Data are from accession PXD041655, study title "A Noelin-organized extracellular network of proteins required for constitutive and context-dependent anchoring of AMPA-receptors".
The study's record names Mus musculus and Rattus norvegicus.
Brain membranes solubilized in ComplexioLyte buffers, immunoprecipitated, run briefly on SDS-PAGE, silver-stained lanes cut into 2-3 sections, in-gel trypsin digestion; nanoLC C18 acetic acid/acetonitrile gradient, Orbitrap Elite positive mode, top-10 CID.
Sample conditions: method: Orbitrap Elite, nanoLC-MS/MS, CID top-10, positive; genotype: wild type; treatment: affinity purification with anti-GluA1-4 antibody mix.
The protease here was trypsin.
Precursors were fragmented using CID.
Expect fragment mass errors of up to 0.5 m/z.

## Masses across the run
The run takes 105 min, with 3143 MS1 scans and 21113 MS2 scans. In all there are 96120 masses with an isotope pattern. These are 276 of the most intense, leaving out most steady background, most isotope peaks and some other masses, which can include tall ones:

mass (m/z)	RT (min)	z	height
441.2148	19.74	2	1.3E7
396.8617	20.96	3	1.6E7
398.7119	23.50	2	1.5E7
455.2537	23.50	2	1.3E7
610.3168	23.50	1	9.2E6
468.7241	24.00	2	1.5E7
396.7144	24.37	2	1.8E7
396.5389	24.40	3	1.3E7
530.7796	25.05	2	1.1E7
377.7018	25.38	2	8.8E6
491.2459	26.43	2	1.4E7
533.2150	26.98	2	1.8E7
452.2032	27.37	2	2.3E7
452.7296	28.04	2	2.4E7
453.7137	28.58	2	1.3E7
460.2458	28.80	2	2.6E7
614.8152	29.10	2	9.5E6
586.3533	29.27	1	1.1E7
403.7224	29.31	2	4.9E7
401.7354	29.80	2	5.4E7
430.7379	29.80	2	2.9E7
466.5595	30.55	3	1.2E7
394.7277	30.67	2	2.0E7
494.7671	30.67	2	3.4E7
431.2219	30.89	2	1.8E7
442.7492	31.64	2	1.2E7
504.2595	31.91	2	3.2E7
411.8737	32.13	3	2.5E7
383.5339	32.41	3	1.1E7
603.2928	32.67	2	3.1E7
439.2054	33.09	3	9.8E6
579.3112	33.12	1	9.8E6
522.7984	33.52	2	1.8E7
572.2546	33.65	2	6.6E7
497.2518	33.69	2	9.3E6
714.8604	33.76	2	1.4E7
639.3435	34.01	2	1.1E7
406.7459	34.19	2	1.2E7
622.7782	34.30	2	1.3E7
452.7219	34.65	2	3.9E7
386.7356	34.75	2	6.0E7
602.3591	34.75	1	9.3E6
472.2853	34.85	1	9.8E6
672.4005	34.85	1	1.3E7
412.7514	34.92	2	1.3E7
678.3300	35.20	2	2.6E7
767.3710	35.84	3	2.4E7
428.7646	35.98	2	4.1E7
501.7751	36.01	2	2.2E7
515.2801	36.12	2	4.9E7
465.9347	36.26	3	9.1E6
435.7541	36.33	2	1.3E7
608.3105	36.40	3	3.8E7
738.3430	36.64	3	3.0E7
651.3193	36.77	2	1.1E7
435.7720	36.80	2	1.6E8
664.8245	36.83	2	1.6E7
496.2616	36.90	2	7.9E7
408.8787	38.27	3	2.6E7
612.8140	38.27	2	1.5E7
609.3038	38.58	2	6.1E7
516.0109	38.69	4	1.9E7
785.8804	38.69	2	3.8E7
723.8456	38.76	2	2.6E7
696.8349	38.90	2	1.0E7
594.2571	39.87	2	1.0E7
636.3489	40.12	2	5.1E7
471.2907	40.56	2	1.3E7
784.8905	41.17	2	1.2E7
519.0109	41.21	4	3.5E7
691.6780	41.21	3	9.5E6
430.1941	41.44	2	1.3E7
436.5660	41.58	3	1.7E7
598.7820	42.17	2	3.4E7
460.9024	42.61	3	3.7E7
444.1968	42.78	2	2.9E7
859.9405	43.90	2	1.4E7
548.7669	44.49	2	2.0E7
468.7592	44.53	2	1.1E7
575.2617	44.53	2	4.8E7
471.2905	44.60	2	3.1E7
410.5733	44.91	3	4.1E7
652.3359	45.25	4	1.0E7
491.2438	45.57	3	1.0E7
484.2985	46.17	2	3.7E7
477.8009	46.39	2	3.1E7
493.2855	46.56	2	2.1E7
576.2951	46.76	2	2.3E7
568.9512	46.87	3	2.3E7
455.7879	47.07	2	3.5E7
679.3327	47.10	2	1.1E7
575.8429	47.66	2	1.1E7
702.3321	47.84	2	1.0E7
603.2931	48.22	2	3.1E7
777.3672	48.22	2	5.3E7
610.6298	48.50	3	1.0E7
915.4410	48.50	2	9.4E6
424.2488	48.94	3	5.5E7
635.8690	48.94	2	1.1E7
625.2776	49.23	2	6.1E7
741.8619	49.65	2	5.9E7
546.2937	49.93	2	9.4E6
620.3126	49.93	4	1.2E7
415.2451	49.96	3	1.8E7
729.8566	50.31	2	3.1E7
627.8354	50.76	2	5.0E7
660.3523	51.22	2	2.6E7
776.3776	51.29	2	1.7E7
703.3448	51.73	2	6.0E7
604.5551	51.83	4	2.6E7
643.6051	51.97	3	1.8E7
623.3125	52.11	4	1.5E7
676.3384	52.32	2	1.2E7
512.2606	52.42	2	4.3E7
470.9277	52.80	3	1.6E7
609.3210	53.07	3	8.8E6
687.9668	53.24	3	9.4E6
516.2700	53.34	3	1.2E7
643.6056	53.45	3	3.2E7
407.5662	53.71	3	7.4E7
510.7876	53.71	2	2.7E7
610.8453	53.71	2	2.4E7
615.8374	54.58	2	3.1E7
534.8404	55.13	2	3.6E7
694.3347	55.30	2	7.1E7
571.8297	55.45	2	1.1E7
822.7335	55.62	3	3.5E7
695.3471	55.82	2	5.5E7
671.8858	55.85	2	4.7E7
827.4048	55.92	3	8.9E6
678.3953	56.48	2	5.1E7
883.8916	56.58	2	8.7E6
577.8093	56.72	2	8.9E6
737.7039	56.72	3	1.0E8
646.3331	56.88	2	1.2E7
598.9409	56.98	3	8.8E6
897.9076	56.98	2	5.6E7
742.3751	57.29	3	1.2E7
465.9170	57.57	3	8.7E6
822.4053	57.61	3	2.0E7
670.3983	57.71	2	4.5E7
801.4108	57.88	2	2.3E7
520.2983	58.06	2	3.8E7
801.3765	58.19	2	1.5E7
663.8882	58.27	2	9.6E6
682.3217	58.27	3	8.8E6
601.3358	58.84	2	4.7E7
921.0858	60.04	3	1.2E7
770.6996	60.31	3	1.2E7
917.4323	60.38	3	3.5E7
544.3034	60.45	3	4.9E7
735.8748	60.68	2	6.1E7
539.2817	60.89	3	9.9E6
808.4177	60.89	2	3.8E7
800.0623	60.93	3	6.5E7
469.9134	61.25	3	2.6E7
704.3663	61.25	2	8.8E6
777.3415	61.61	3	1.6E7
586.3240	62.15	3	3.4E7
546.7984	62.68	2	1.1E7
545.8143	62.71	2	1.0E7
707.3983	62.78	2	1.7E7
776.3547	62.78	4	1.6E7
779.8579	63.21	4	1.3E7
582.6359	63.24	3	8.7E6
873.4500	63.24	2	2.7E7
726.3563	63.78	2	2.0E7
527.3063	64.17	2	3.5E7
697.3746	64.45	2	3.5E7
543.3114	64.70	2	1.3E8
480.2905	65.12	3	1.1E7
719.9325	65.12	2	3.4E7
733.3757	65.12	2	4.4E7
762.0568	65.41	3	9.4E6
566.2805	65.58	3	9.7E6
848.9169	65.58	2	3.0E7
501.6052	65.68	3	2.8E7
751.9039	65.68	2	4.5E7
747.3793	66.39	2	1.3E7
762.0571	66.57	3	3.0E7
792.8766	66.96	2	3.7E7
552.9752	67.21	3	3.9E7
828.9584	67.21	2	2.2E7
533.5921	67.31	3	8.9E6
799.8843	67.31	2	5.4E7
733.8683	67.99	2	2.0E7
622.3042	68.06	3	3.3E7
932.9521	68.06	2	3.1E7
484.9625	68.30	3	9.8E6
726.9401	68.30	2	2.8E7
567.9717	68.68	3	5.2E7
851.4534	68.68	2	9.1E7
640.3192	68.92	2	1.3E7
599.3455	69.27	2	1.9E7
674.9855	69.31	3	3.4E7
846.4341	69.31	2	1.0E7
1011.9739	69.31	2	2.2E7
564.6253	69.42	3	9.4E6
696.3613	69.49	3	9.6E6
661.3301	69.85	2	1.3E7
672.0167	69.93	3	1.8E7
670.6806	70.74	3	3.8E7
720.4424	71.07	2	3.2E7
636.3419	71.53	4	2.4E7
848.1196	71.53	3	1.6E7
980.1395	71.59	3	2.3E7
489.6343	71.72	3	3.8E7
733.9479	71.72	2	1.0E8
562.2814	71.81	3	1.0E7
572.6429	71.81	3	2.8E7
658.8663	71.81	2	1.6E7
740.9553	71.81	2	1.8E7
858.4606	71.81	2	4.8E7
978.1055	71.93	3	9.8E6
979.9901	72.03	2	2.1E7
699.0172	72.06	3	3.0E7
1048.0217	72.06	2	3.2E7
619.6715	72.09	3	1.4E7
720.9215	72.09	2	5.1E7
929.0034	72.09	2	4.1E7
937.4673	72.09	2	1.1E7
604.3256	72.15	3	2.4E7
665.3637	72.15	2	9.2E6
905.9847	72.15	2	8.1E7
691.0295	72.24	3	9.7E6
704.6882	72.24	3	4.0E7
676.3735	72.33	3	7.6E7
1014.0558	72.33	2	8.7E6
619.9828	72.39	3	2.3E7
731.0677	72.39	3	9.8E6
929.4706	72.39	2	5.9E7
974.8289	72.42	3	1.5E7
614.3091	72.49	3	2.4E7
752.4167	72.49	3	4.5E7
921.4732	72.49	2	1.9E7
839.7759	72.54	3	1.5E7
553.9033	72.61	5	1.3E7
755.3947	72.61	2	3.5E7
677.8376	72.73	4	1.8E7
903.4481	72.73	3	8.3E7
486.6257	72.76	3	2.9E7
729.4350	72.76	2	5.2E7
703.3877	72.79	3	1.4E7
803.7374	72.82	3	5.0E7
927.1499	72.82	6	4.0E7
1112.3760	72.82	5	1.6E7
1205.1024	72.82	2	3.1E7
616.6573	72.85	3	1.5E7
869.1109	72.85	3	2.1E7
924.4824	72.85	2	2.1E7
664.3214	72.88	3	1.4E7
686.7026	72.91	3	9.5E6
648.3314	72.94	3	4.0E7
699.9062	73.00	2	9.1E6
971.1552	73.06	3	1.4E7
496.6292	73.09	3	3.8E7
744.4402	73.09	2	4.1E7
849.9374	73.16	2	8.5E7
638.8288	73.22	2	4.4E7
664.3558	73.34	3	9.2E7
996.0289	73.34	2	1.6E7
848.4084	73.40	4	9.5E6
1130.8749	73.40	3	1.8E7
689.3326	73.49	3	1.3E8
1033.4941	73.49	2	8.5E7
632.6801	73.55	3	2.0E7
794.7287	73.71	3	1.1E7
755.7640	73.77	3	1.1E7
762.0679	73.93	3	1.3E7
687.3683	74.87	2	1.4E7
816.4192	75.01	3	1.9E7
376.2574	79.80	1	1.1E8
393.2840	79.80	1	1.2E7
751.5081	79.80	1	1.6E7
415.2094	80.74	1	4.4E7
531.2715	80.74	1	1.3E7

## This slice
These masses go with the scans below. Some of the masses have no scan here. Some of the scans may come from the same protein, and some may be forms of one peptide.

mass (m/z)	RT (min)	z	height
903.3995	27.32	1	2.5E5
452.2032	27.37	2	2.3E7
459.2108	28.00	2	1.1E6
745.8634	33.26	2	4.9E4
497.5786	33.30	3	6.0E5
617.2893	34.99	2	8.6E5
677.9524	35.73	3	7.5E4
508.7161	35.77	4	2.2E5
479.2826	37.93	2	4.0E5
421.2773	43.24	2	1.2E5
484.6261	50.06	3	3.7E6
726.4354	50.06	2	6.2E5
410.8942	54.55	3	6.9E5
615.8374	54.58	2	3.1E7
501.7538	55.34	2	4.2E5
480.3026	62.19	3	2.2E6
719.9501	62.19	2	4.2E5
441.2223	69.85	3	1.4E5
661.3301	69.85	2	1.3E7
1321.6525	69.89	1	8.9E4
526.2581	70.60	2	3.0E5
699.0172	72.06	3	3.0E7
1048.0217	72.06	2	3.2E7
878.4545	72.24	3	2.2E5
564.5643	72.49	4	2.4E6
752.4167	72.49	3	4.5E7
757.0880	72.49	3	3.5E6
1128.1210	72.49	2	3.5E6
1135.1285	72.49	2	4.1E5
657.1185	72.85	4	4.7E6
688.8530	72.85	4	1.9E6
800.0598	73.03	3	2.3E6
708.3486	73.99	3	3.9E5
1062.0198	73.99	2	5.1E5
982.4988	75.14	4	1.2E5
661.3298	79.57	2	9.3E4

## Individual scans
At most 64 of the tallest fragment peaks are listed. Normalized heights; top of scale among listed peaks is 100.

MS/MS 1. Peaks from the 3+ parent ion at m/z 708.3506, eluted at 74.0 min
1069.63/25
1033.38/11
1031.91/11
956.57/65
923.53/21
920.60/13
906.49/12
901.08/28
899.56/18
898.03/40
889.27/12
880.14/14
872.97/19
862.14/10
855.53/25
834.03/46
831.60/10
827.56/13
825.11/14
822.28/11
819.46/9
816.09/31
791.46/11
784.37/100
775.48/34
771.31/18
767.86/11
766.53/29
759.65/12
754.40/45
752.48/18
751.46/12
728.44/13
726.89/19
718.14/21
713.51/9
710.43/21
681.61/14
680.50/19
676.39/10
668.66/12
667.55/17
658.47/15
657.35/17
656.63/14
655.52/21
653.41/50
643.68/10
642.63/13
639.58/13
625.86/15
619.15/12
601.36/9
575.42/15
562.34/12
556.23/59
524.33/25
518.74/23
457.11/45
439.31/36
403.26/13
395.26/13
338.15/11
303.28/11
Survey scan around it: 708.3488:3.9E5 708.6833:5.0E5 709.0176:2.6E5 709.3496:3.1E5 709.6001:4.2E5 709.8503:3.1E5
Ions assigned: y2 at 338.15; y3 at 395.26; b3-H2O at 439.31; y4 at 524.33; b4 at 556.23; y5 at 653.41; b5 at 657.35; b6-H2O at 710.43; b6 at 728.44; y6 at 754.40; y14++ at 784.37; b7 at 827.56; y15++ at 834.03; y7 at 855.53; y16++ at 898.03; b8-H2O at 923.53; y8 at 956.57; y9 at 1069.63
Leading candidate: (fo)-NWQVTAVNILTTTEEGYR (good)
Protein: Glutamate receptor 1 (Gria1, P23818)

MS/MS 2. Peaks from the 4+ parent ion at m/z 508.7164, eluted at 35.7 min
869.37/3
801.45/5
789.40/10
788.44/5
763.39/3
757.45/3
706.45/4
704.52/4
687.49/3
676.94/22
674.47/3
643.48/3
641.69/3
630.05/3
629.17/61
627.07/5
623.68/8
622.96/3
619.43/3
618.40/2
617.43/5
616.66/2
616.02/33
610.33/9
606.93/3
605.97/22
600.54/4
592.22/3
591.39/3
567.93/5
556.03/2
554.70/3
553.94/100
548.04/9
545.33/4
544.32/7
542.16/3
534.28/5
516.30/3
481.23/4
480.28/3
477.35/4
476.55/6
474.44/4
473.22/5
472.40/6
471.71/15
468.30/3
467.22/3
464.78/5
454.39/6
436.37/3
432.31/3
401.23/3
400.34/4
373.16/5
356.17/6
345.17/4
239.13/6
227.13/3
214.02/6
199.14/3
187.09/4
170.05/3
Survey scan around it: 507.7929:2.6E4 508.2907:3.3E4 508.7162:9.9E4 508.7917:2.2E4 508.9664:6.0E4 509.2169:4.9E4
Ions assigned: y16-H2O+++ at 548.04; y16+++ at 553.94; y17-H2O+++ or y17-NH3+++ at 610.33; y17+++ at 616.02; b17-NH3+++ or b17-H2O+++ at 623.68; b17+++ at 629.17; y7 at 706.45; y8 at 763.39
Leading candidate: WWYDKGEC(cam)GSGGGDSKDK (firm)
Protein: a variant or close relative of Glutamate receptor 1 (Gria1, P23818)

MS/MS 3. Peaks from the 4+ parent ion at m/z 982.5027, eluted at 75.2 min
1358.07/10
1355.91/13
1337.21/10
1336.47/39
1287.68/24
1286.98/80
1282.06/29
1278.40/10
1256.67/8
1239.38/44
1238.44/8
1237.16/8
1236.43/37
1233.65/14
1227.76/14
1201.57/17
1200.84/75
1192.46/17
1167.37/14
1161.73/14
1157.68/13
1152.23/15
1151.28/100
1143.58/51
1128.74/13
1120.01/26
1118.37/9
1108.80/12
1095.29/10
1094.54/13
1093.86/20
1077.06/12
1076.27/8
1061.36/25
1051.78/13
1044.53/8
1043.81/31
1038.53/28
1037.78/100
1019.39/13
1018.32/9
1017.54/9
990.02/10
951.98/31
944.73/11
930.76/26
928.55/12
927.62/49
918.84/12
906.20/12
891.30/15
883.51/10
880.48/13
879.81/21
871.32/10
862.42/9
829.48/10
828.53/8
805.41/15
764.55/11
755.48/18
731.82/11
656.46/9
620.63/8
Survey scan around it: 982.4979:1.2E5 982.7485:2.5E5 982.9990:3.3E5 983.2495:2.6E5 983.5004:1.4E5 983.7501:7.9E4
Ions assigned: b14++ at 764.55; b8 at 828.53; b17++ at 927.62; y17++ at 1037.78; b20-H2O++ at 1076.27; b10 at 1128.74; y29+++ at 1143.58; y19++ at 1151.28; y20++ or y31+++ at 1200.84; y21++ at 1236.43; y32+++ at 1239.38; b11 at 1256.67; y22++ at 1286.98; y23++ at 1336.47
Leading candidate: VLDTAAEKNWQVTAVNILTTTEEGYRMLFQDLEK (firm)
Protein: Glutamate receptor 1 (Gria1, P23818)

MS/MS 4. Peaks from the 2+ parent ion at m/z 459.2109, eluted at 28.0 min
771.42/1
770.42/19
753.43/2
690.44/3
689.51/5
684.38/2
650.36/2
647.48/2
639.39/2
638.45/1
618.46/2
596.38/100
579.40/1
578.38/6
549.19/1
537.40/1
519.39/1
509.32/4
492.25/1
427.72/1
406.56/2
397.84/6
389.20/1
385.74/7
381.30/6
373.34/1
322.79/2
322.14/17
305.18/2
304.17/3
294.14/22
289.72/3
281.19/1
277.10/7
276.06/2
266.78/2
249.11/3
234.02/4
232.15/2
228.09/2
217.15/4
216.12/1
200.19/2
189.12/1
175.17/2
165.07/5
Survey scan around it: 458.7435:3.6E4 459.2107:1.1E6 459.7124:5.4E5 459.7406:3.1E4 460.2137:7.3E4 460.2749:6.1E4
Ions assigned: y2-NH3 at 217.15; y5-H2O++ at 289.72; a2 at 294.14; b2-H2O at 304.17; b2 at 322.14; y6++ at 385.74; y4 at 509.32; y5-H2O at 578.38; y5 at 596.38; y6 at 770.42
Leading candidate: FC(pam)SQFSK (good)
Protein: Glutamate receptor 1 (Gria1, P23818)

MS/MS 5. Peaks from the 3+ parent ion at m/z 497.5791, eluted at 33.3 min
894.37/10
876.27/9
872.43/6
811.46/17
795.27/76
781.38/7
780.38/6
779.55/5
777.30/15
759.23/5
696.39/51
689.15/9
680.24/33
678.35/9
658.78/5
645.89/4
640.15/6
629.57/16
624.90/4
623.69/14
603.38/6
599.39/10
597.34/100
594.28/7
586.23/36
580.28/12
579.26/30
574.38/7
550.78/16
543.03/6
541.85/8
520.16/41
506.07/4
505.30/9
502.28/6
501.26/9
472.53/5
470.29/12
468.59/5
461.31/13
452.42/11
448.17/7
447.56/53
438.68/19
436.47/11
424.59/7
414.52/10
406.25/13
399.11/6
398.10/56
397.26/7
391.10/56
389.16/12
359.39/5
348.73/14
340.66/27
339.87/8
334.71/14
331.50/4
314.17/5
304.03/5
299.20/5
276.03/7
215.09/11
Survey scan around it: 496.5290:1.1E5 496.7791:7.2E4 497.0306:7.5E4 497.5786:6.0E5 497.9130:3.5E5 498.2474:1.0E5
Ions assigned: b5++ at 299.20; b6++ at 348.73; y6-H2O++ at 389.16; y3 at 391.10; y6++ at 398.10; b7++ at 406.25; y7-H2O++ at 438.68; y7++ at 447.56; a4 at 470.29; y4 at 520.16; b9++ at 550.78; b5-H2O at 579.26; b5 at 597.34; y10++ at 603.38; b11++ at 658.78; y5 at 680.24; b6 at 696.39; y6-H2O at 777.30; y6 at 795.27; b7 at 811.46; y7 at 894.37
Leading candidate: ERLVVVDC(cam)ESER (firm)
Protein: Glutamate receptor 1 (Gria1, P23818)

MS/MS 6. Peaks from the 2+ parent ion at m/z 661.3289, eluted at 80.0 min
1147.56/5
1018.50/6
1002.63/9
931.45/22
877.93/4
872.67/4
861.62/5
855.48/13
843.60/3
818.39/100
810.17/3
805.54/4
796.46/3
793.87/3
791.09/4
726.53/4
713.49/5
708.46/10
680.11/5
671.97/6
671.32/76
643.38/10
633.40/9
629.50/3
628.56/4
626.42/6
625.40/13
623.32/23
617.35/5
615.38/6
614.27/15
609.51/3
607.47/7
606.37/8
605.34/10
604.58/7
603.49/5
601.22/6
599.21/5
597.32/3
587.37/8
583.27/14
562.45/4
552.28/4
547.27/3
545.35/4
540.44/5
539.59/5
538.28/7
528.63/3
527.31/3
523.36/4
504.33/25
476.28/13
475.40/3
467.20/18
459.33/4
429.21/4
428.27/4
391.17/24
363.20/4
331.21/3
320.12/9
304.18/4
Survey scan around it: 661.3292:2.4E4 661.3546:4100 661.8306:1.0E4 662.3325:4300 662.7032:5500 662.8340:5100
Ions assigned: y2 at 304.18; b3 at 320.12; a4 at 363.20; b4 at 391.17; y3 at 467.20; a5 at 476.28; b5 at 504.33; y9++ at 583.27; y4-NH3 at 597.32; y4 at 614.27; y4 iso1 at 615.38; a6 at 623.32; y5 at 671.32; b7 at 708.46; y6 at 818.39; b8 at 855.48; y7 at 931.45; y8 at 1002.63; b9 at 1018.50
Leading candidate: GVYAIFGFYER (firm)
Protein: Glutamate receptor 1 (Gria1, P23818)

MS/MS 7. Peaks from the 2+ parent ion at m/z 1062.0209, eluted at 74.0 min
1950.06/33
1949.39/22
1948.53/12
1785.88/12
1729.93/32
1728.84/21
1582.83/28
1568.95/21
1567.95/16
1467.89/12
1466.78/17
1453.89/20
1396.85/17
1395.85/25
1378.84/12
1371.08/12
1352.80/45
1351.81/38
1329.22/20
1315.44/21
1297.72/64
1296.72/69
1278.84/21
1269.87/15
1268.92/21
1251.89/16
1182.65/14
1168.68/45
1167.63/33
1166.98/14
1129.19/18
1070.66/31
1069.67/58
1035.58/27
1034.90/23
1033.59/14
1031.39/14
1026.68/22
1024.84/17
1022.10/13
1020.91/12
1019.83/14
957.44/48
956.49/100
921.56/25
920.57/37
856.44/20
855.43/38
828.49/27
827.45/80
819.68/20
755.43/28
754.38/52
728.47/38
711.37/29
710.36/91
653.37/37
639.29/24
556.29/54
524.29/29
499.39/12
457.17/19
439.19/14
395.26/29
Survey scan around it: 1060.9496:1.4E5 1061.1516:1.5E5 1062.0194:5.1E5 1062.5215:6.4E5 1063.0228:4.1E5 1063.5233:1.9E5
The same neutral mass as scan 1, at another charge and at about the same time. The peaks in common include that scan's b7, y3, y4, y5, y6, y7, y8 and y9.
Ions assigned: y3 at 395.26; b3-H2O at 439.19; b3 at 457.17; y4 at 524.29; b4 at 556.29; b5-H2O at 639.29; y5 at 653.37; b6-H2O at 710.36; b6 at 728.47; y6 at 754.38; y6 iso1 at 755.43; b7 at 827.45; b7 iso1 at 828.49; y7 at 855.43; y7 iso1 at 856.44; y8 at 956.49; y8 iso1 at 957.44; y9 at 1069.67; y9 iso1 at 1070.66; b10 at 1167.63; y10 at 1182.65; y11 at 1296.72; y11 iso1 at 1297.72; b12-H2O at 1351.81; y12 at 1395.85; y12 iso1 at 1396.85; y13 at 1466.78; y13 iso1 at 1467.89; y14 at 1567.95; b14-NH3 at 1582.83; b15 at 1728.84; b16 at 1785.88
Leading candidate: (fo)-NWQVTAVNILTTTEEGYR (good)
Protein: Glutamate receptor 1 (Gria1, P23818)

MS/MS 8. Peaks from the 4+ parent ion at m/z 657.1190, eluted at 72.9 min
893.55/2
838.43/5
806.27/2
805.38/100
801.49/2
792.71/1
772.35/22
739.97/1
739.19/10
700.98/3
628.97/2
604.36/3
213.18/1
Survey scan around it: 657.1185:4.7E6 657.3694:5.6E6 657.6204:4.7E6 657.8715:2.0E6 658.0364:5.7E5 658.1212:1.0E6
Ions assigned: b2 at 213.18; y16+++ at 604.36; y18+++ at 700.98; y19+++ at 739.19; y20+++ at 772.35; y21+++ at 805.38; y22+++ at 838.43
Leading candidate: LVVVDC(cam)ESERLNAILGQIVKLEK (good)
Protein: Glutamate receptor 1 (Gria1, P23818)

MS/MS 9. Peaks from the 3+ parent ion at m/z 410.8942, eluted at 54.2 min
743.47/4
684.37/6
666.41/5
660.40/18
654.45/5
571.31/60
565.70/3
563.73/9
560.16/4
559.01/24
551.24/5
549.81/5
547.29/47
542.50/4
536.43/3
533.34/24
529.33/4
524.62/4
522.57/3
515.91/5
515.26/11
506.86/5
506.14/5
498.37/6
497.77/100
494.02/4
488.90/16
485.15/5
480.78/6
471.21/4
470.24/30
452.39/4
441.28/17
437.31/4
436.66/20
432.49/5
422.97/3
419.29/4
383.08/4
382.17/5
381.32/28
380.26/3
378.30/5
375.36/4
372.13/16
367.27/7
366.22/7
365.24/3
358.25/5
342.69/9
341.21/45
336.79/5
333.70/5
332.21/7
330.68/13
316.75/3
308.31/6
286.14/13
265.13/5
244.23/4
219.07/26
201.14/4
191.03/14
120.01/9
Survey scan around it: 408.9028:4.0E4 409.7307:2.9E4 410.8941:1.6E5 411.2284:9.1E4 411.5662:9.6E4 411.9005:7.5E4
Ions assigned: immonium F at 120.01; a2 at 191.03; b2-H2O at 201.14; b2 at 219.07; y2 at 244.23; y5++ at 286.14; b6++ at 330.68; b3 at 332.21; y3 at 341.21; y6++ at 342.69; b7-H2O++ at 372.13; b7++ at 381.32; b4 at 419.29; b8-H2O++ at 436.66; y8-H2O++ at 441.28; y4 at 470.24; y4 iso1 at 471.21; y9-H2O++ at 497.77; y9++ at 506.86; y10-H2O++ at 533.34; b5 at 547.29; y5 at 571.31; b6 at 660.40; y6 at 684.37
Leading candidate: FALSQLTEPPK (firm)
Protein: Glutamate receptor 1 (Gria1, P23818)

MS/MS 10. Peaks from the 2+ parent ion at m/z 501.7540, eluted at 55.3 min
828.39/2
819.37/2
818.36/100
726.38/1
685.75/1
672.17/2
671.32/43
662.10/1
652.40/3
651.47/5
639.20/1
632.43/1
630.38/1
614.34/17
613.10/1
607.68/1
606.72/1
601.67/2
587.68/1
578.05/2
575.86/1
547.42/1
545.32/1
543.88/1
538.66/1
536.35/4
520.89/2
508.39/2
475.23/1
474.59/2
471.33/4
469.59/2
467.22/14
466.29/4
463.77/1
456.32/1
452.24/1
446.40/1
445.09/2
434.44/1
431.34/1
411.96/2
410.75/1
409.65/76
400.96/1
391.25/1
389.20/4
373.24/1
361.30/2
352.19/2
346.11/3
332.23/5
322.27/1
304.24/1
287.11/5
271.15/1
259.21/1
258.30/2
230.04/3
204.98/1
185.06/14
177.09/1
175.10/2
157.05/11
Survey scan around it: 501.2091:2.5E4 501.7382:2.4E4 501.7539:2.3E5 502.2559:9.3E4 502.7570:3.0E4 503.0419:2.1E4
Compared with scan 6, this peptide measures about 319.15 Da lighter. Shared peaks include scan 6's y3, y4, y5 and y6. Moved by the same mass: that scan's b5 to 185.06 (b2 here), b7 to 389.20 (b4 here), b8 to 536.35 (b5 here).
Ions assigned: a2 or y1-H2O at 157.05; b2 at 185.06; y2-NH3 at 287.11; b3 at 332.23; b4 at 389.20; y6++ at 409.65; y7++ at 466.29; y3 at 467.22; b5 at 536.35; y4 at 614.34; y5 at 671.32; y5 iso1 at 672.17; y6 at 818.36; y6 iso1 at 819.37; b7 at 828.39
Leading candidate: AIFGFYER (firm)
Protein: Glutamate receptor 1 (Gria1, P23818)

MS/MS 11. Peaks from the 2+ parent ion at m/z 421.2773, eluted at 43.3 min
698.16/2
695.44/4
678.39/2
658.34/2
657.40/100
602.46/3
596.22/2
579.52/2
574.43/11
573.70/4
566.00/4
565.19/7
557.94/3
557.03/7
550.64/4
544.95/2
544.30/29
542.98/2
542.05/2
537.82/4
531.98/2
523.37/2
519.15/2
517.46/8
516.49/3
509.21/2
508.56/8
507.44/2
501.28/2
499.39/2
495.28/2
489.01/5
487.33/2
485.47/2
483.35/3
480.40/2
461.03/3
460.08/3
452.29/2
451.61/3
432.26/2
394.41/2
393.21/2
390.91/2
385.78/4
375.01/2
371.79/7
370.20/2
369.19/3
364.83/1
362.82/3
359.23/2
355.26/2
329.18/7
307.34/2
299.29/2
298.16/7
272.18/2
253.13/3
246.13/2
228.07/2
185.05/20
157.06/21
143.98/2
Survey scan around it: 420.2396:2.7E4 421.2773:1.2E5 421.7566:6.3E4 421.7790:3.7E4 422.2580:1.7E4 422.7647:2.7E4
Ions assigned: a2 at 157.06; b2 at 185.05; y2 at 246.13; b3 at 298.16; y6++ at 329.18; y7++ at 385.78; b5 at 483.35; y4 at 487.33; y5 at 544.30; y6 at 657.40; y6 iso1 at 658.34; b7 at 695.44
Leading candidate: AILGQIVK (firm)
Protein: Glutamate receptor 1 (Gria1, P23818)

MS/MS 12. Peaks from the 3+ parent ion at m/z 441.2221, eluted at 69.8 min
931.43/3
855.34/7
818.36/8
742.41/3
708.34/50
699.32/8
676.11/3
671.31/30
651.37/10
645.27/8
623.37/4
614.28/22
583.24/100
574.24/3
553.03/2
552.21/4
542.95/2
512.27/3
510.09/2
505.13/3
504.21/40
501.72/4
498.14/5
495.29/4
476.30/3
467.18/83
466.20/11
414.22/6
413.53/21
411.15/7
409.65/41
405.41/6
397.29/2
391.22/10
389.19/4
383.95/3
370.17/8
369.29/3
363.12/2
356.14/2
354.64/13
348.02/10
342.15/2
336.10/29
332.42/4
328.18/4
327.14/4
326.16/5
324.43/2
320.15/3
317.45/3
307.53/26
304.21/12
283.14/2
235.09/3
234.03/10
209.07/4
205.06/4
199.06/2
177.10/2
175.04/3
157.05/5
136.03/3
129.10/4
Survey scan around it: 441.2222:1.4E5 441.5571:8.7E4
Same neutral mass as scan 6, in a different charge state, but 10 min earlier. The peaks in common include scan 6's b8, y2, y3, y4, y5, y6, y7 and y9++.
Ions assigned: a2 at 129.10; immonium Y at 136.03; y1 at 175.04; y3++ at 234.03; y2 at 304.21; y4++ at 307.53; b3 at 320.15; b6++ at 326.16; y5++ at 336.10; b7++ at 354.64; b4 at 391.22; y6++ at 409.65; y7++ at 466.20; y3 at 467.18; y8++ at 501.72; b5 at 504.21; b5 iso1 at 505.13; y9++ at 583.24; y4 at 614.28; b6 at 651.37; y5 at 671.31; b7 at 708.34; y6 at 818.36; b8 at 855.34; y7 at 931.43
Leading candidate: GVYAIFGFYER (firm)
Protein: Glutamate receptor 1 (Gria1, P23818)

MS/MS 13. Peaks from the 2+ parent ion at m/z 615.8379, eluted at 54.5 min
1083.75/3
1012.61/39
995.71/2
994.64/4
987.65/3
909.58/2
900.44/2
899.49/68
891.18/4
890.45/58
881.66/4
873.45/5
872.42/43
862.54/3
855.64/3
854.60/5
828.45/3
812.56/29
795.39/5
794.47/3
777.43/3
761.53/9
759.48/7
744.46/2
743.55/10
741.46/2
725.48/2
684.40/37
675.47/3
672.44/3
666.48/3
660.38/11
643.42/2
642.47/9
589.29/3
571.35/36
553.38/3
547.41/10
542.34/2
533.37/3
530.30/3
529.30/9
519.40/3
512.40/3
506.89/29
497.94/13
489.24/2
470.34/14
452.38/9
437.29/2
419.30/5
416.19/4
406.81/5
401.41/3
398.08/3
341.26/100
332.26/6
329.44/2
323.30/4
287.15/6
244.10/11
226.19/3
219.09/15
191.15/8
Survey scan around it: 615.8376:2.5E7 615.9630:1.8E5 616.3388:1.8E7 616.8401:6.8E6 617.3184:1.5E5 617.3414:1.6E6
Same neutral mass as scan 9, at another charge and at about the same time. Shared peaks include scan 9's b5, b6, y2, y3, y4, y5, y6 and y9++.
Ions assigned: a2 at 191.15; b2 at 219.09; y2-H2O at 226.19; y2 at 244.10; y3-H2O at 323.30; b3 at 332.26; y3 at 341.26; y7++ at 406.81; b4 at 419.30; y4-H2O at 452.38; y4 at 470.34; y9-H2O++ at 497.94; y9++ at 506.89; b5-H2O at 529.30; y10++ at 542.34; b5 at 547.41; y5-H2O at 553.38; y5 at 571.35; b6-H2O at 642.47; b6 at 660.38; y6-H2O at 666.48; y6 at 684.40; b7-H2O at 743.55; b7 at 761.53; y7-H2O at 794.47; y7-NH3 at 795.39; y7 at 812.56; a8 at 862.54; b8-H2O at 872.42; b8 at 890.45; y8 at 899.49; y8 iso1 at 900.44; b9 at 987.65; y9-H2O at 994.64; y9 at 1012.61; y10 at 1083.75
Leading candidate: FALSQLTEPPK (firm)
Protein: Glutamate receptor 1 (Gria1, P23818)

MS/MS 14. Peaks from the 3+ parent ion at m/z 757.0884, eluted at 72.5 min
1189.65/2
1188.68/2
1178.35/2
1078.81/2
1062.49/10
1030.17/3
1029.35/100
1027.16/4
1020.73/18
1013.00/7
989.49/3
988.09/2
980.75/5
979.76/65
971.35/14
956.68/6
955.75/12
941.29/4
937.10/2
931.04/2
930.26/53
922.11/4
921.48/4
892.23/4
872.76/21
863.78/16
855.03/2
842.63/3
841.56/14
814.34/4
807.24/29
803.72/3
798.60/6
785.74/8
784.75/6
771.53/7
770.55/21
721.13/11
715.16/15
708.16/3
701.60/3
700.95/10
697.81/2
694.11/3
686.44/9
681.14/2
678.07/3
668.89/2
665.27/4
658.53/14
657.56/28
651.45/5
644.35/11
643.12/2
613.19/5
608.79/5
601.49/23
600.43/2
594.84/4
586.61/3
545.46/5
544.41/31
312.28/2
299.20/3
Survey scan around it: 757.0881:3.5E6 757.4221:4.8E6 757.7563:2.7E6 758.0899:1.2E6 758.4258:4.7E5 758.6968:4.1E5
Ions assigned: b3 at 312.28; y5 at 544.41; y5 iso1 at 545.46; b10++ at 601.49; y11++ at 613.19; y6 at 657.56; y6 iso1 at 658.53; y18+++ at 686.44; b12++ at 715.16; y13++ at 721.13; y7 at 770.55; y7 iso1 at 771.53; y14++ at 785.74; b14++ at 807.24; y8 at 841.56; y8 iso1 at 842.63; b15++ or y15-H2O++ at 863.78; y15++ at 872.76; b16++ at 892.23; y16++ at 930.26; y9 at 955.75; y9 iso1 at 956.68; y17++ at 979.76; y18++ at 1029.35; b19++ at 1062.49; y19++ at 1078.81
Leading candidate: LVVVDC(pam)ESERLNAILGQIVK (good)
Protein: Glutamate receptor 1 (Gria1, P23818)

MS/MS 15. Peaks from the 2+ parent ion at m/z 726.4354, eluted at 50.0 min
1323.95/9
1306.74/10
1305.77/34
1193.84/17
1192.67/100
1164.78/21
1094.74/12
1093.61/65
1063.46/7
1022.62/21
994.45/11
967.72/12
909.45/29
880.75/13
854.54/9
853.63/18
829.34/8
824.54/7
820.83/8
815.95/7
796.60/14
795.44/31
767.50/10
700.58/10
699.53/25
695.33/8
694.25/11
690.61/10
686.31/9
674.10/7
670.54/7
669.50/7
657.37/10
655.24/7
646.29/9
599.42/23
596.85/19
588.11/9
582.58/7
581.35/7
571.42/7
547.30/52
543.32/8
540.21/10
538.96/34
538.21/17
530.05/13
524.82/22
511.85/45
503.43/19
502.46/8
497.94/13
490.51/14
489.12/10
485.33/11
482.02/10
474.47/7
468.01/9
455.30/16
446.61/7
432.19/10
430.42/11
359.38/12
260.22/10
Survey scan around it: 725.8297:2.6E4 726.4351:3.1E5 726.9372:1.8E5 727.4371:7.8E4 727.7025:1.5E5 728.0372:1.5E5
Ions assigned: y2 at 260.22; y3 at 359.38; y4 at 430.42; b9++ at 455.30; b5 at 485.33; b10++ at 511.85; y5 at 543.32; b11++ at 547.30; a6 at 571.42; b6-H2O at 581.35; b12++ at 596.85; b6 at 599.42; y6 at 657.37; a8 at 767.50; b8 at 795.44; b8 iso1 at 796.60; y8 at 853.63; y8 iso1 at 854.54; b9 at 909.45; y9 at 967.72; b10 at 1022.62; b11 at 1093.61; b11 iso1 at 1094.74; b12 at 1192.67; b12 iso1 at 1193.84; b13 at 1305.77; b13 iso1 at 1306.74
Leading candidate: GSALRNPVNLAVLK (firm)
Protein: a variant or close relative of Glutamate receptor 1 (Gria1, P23818)

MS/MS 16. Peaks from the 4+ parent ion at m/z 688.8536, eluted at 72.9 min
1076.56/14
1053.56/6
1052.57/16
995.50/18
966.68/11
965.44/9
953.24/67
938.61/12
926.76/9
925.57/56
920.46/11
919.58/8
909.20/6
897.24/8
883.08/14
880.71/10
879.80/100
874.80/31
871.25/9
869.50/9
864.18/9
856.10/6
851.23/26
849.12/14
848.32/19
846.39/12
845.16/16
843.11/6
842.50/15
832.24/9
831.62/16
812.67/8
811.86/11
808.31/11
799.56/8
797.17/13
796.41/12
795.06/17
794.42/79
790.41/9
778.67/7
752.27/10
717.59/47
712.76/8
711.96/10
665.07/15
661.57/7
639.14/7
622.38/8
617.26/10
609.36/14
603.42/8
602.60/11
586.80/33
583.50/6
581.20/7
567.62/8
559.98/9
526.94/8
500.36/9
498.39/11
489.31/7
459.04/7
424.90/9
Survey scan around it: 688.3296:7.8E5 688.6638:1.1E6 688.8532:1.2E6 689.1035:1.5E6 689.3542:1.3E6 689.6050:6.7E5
Ions assigned: y7++ at 424.90; y4 at 489.31; y9++ at 526.94; y10++ at 583.50; b16+++ at 586.80; y6 at 717.59; b14++ at 794.42; y7 at 848.32; b15++ at 851.23; b16++ at 879.80; b17++ at 953.24; y8 at 995.50; y9 at 1052.57; y9 iso1 at 1053.56
Leading candidate: LEKN(deam)GIGYHYILANLGFMDIDLNK (tentative) / LEKNGIGYHYILAN(deam)LGFMDIDLNK (speculative)
Protein: Glutamate receptor 1 (Gria1, P23818), if the peptide is right

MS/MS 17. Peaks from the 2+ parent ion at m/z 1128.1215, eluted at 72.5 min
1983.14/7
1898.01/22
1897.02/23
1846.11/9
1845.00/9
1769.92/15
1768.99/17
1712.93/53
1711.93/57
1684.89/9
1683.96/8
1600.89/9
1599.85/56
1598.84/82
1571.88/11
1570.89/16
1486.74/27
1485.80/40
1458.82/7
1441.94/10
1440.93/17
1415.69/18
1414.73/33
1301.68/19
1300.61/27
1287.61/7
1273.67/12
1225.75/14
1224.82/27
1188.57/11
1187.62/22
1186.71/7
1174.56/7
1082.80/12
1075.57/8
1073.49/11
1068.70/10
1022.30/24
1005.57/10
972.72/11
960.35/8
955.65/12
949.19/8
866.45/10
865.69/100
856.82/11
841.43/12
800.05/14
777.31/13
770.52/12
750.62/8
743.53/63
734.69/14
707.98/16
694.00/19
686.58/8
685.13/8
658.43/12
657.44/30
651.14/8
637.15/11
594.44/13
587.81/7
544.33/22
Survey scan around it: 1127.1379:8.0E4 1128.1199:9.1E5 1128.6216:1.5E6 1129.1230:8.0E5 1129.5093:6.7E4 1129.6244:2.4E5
Compared with scan 14, the neutral mass is about 14.01 Da lighter. The peaks in common include that scan's y5, y6, y7 and y9. Shifted by that mass, divided by the ion's charge: that scan's b10++ to 594.44, b12++ to 707.98, b14++ to 800.05, y15++ to 865.69, y17++ to 972.72.
Ions assigned: y5 at 544.33; b10++ at 594.44; y6 at 657.44; b12++ at 707.98; b13++ at 743.53; y7 at 770.52; b14++ at 800.05; y15++ at 865.69; b17++ at 949.19; y9 at 955.65; y17++ at 972.72; b18++ at 1005.57; y18++ at 1022.30; y10 at 1068.70; b10 at 1187.62; b10 iso1 at 1188.57; y11 at 1224.82; y11 iso1 at 1225.75; b11 at 1300.61; b11 iso1 at 1301.68; b12 at 1414.73; b12 iso1 at 1415.69; y13 at 1440.93; y13 iso1 at 1441.94; b13 at 1485.80; b13 iso1 at 1486.74; a14 at 1570.89; b14 at 1598.84; b14 iso1 at 1599.85; a15 at 1683.96; b15 at 1711.93; b15 iso1 at 1712.93; b16 at 1768.99; b16 iso1 at 1769.92; y16 at 1845.00; y16 iso1 at 1846.11; b17 at 1897.02; b17 iso1 at 1898.01
Leading candidate: LVVVDC(cam)ESERLNAILGQIVK (firm)
Protein: Glutamate receptor 1 (Gria1, P23818)

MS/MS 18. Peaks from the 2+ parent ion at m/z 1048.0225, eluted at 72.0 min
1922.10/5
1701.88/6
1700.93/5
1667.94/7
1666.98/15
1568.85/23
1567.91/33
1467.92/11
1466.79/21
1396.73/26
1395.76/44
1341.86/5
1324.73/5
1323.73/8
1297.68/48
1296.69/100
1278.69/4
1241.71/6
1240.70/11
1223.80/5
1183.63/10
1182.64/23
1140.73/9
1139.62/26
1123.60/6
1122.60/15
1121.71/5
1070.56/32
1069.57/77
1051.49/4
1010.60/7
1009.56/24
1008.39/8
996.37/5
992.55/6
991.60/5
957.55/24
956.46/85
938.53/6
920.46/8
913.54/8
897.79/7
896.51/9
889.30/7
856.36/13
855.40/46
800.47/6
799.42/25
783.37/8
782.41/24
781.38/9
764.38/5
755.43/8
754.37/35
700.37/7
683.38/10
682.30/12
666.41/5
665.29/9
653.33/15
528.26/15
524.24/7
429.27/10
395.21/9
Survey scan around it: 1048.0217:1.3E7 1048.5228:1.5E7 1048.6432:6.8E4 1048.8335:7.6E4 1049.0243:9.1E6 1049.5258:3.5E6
Against scan 7, the neutral mass is about 28.00 Da lighter. Recurring here: scan 7's y7, y8, y9, y10, y11, y12, y13 and y14. Moved by the same mass: that scan's b3 to 429.27, b4 to 528.26, b6 to 700.37, b7 to 799.42, b10 to 1139.62.
Ions assigned: y3 at 395.21; b3 at 429.27; y4 at 524.24; b4 at 528.26; y5 at 653.33; b6-H2O at 682.30; b6 at 700.37; y6 at 754.37; y6 iso1 at 755.43; b7-H2O at 781.38; b7-NH3 at 782.41; b7-NH3 iso1 at 783.37; b7 at 799.42; b7 iso1 at 800.47; y7 at 855.40; y7 iso1 at 856.36; b8-NH3 at 896.51; b8 at 913.54; y8-H2O at 938.53; y8 at 956.46; y8 iso1 at 957.55; b9-NH3 at 1009.56; b9-NH3 iso1 at 1010.60; y9-H2O at 1051.49; y9 at 1069.57; y9 iso1 at 1070.56; b10-H2O at 1121.71; b10-NH3 at 1122.60; b10-NH3 iso1 at 1123.60; b10 at 1139.62; b10 iso1 at 1140.73; y10 at 1182.64; y10 iso1 at 1183.63; b11-NH3 at 1223.80; b11 at 1240.70; b11 iso1 at 1241.71; y11-H2O at 1278.69; y11 at 1296.69; y11 iso1 at 1297.68; b12-H2O at 1323.73; b12 at 1341.86; y12 at 1395.76; y12 iso1 at 1396.73; y13 at 1466.79; y13 iso1 at 1467.92; y14 at 1567.91; y14 iso1 at 1568.85; y15 at 1666.98; y15 iso1 at 1667.94; b15 at 1700.93; b15 iso1 at 1701.88
Leading candidate: NWQVTAVNILTTTEEGYR (firm)
Protein: Glutamate receptor 1 (Gria1, P23818)

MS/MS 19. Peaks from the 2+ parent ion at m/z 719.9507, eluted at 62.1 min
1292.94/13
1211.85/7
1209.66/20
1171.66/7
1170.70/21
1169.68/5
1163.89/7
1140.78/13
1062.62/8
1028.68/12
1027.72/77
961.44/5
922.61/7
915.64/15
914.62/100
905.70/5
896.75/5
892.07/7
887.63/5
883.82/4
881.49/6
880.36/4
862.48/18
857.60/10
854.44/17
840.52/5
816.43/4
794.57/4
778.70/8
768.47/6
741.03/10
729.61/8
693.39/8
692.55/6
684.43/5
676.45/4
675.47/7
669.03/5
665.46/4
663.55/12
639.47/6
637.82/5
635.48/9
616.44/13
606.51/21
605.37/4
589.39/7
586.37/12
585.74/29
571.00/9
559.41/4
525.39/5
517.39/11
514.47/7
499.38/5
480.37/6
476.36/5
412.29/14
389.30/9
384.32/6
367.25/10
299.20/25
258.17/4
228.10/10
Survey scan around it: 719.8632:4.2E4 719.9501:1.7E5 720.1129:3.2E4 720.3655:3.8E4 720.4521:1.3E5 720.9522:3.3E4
Ions assigned: b2 at 228.10; y2-H2O at 258.17; b3 at 299.20; a4 at 384.32; y3 at 389.30; b4 at 412.29; y4-H2O at 499.38; y9++ at 514.47; y4 at 517.39; b5 at 525.39; y10++ at 571.00; y11++ at 606.51; y5 at 616.44; y12++ at 663.55; b7-H2O at 692.55; b7-NH3 at 693.39; y6 at 729.61; y7-NH3 at 840.52; y7 at 857.60; y8-H2O at 896.75; b9-NH3 at 905.70; y8 at 914.62; y8 iso1 at 915.64; b9 at 922.61; y9 at 1027.72; y9 iso1 at 1028.68; y10 at 1140.78; b11 at 1163.89; y11 at 1211.85; b12 at 1292.94
Leading candidate: LNAILGQIVKLEK (firm)
Protein: Glutamate receptor 1 (Gria1, P23818)

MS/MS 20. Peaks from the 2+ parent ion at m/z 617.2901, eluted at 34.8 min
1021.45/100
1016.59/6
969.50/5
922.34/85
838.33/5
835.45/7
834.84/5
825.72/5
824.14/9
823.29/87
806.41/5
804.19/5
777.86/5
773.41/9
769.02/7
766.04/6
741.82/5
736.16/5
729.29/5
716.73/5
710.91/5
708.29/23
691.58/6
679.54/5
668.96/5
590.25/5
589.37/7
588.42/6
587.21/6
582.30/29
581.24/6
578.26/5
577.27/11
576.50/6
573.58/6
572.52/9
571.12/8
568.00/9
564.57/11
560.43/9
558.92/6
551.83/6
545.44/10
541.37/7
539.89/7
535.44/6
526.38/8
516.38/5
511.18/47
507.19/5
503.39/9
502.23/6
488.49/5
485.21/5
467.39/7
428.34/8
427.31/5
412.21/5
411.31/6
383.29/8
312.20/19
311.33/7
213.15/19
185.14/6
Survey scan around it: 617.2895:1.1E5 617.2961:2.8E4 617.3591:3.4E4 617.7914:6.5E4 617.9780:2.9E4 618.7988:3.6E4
Ions assigned: a2 at 185.14; b2 at 213.15; b3 at 312.20; a4 at 383.29; b4 at 411.31; y8++ at 511.18; b5 at 526.38; y5 at 708.29; y6 at 823.29; y6 iso1 at 824.14; y7 at 922.34; y8 at 1021.45
Leading candidate: LVVVDC(cam)ES(fo)ER (good)
Protein: Glutamate receptor 1 (Gria1, P23818)

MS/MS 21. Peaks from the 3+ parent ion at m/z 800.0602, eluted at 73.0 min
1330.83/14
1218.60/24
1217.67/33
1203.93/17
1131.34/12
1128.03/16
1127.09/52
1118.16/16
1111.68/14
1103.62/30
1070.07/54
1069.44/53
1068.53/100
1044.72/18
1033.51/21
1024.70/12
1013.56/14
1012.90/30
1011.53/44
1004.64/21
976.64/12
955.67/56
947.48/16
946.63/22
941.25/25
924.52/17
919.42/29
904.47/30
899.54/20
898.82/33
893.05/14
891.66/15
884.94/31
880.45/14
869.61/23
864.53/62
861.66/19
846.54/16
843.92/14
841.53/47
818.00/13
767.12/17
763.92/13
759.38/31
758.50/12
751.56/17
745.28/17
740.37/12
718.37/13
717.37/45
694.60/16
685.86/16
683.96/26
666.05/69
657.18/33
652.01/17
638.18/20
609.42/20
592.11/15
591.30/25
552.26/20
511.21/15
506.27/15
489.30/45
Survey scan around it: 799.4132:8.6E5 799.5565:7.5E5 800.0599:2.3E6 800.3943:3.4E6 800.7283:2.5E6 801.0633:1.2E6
Ions assigned: y4 at 489.30; b5 at 506.27; b10++ at 552.26; y10++ at 591.30; b11++ at 609.42; b12++ at 666.05; y12++ at 683.96; b13++ at 694.60; y6 at 717.37; y6 iso1 at 718.37; y13++ at 740.37; b15++ at 841.53; y7 at 864.53; b16++ at 898.82; b8 at 919.42; b17++ at 955.67; y8 at 1011.53; y9 at 1068.53; y9 iso1 at 1069.44; b10 at 1103.62; b11 at 1217.67; b11 iso1 at 1218.60; b12 at 1330.83
Leading candidate: N(deam)GIGYHYILANLGFM(ox)DIDLNK (fair)
Protein: Glutamate receptor 1 (Gria1, P23818), if the peptide is right

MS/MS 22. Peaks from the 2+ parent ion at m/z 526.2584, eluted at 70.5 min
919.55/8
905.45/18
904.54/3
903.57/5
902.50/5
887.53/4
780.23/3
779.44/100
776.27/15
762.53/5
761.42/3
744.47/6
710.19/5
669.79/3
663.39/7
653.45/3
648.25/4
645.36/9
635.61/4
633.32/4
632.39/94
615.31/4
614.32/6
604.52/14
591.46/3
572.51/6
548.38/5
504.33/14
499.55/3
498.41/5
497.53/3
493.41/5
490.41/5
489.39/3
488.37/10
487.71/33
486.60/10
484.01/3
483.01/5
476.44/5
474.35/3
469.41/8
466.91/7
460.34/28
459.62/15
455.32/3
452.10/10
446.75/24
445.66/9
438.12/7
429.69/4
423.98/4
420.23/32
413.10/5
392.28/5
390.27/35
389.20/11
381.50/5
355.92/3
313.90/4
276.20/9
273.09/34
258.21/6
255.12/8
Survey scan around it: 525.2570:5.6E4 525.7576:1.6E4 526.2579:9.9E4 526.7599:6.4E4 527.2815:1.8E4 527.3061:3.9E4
Ions assigned: b2-H2O at 255.12; y2-H2O at 258.21; b2 at 273.09; y2 at 276.20; y3 at 389.20; y6++ at 390.27; a3 at 392.28; b3 at 420.23; y7++ at 446.75; y4 at 504.33; b4 at 548.38; y5-H2O at 614.32; y5 at 632.39; y5 iso1 at 633.32; b5-H2O at 645.36; b5 at 663.39; y6-H2O at 761.42; b6 at 776.27; y6 at 779.44; b7-H2O at 887.53; b7 at 905.45
Leading candidate: (fo)-MLFQDLEK (good)
Protein: Glutamate receptor 1 (Gria1, P23818)

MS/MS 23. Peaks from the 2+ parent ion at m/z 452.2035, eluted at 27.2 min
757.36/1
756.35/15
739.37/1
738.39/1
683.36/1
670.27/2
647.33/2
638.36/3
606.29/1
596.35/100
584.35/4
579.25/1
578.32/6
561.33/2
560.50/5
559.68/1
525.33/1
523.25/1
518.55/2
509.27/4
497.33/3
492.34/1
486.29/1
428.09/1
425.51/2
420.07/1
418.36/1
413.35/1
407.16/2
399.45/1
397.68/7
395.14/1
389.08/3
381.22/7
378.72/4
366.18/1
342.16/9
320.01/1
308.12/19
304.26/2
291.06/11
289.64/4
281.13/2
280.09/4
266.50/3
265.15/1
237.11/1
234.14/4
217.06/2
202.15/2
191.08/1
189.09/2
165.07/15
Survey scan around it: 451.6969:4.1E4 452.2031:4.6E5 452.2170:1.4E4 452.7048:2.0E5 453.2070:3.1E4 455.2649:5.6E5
Compared with scan 4, this peptide measures about 14.01 Da lighter. The peaks in common include scan 4's y4 and y5. Moved by the same mass, divided by the ion's charge: scan 4's b2 to 308.12, y6 to 756.35, y6++ to 378.72.
Ions assigned: y2-NH3 at 217.06; y2 at 234.14; a2 at 280.09; y5-H2O++ at 289.64; b2-NH3 at 291.06; b2 at 308.12; y6++ at 378.72; y3 at 381.22; y4 at 509.27; y5-H2O at 578.32; y5 at 596.35; y6 at 756.35
Leading candidate: FC(cam)SQFSK (firm)
Protein: Glutamate receptor 1 (Gria1, P23818)

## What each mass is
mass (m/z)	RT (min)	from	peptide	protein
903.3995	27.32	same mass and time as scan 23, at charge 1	FC(cam)SQFSK	Gria1
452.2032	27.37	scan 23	FC(cam)SQFSK	Gria1
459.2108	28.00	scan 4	FC(pam)SQFSK	Gria1
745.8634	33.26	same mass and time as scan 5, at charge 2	ERLVVVDC(cam)ESER	Gria1
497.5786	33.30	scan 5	ERLVVVDC(cam)ESER	Gria1
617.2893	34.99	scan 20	LVVVDC(cam)ES(fo)ER	Gria1
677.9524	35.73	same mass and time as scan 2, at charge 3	WWYDKGEC(cam)GSGGGDSKDK	a variant or close relative of Gria1
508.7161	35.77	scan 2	WWYDKGEC(cam)GSGGGDSKDK	a variant or close relative of Gria1
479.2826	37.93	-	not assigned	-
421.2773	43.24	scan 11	AILGQIVK	Gria1
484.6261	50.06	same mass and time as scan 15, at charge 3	GSALRNPVNLAVLK	a variant or close relative of Gria1
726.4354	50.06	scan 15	GSALRNPVNLAVLK	a variant or close relative of Gria1
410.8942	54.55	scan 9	FALSQLTEPPK	Gria1
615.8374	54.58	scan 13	FALSQLTEPPK	Gria1
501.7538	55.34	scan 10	AIFGFYER	Gria1
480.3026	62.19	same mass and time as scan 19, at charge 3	LNAILGQIVKLEK	Gria1
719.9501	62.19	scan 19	LNAILGQIVKLEK	Gria1
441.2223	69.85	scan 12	GVYAIFGFYER	Gria1
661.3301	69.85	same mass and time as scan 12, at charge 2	GVYAIFGFYER	Gria1
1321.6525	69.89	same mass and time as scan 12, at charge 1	GVYAIFGFYER	Gria1
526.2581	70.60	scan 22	(fo)-MLFQDLEK	Gria1
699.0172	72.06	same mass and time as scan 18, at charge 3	NWQVTAVNILTTTEEGYR	Gria1
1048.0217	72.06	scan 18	NWQVTAVNILTTTEEGYR	Gria1
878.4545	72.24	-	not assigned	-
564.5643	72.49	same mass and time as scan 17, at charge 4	LVVVDC(cam)ESERLNAILGQIVK	Gria1
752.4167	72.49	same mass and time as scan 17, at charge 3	LVVVDC(cam)ESERLNAILGQIVK	Gria1
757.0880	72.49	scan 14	LVVVDC(pam)ESERLNAILGQIVK	Gria1
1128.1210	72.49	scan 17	LVVVDC(cam)ESERLNAILGQIVK	Gria1
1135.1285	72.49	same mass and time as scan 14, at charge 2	LVVVDC(pam)ESERLNAILGQIVK	Gria1
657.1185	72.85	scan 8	LVVVDC(cam)ESERLNAILGQIVKLEK	Gria1
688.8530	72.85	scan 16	LEKN(deam)GIGYHYILANLGFMDIDLNK (uncertain)	Gria1, if the peptide is right
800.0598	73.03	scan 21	N(deam)GIGYHYILANLGFM(ox)DIDLNK (uncertain)	Gria1, if the peptide is right
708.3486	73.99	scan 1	(fo)-NWQVTAVNILTTTEEGYR	Gria1
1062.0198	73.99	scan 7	(fo)-NWQVTAVNILTTTEEGYR	Gria1
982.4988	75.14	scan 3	VLDTAAEKNWQVTAVNILTTTEEGYRMLFQDLEK	Gria1
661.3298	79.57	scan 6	GVYAIFGFYER	Gria1

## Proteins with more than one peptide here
- Scans 1, 2, 3, 4, 5, 6, 7, 8, 9, 10, 11, 12, 13, 14, 15, 17, 18, 19, 20, 22 and 23: 15 peptides of Glutamate receptor 1 (Gria1, P23818) or of its close relatives. Scans 16 and 21 may belong here too.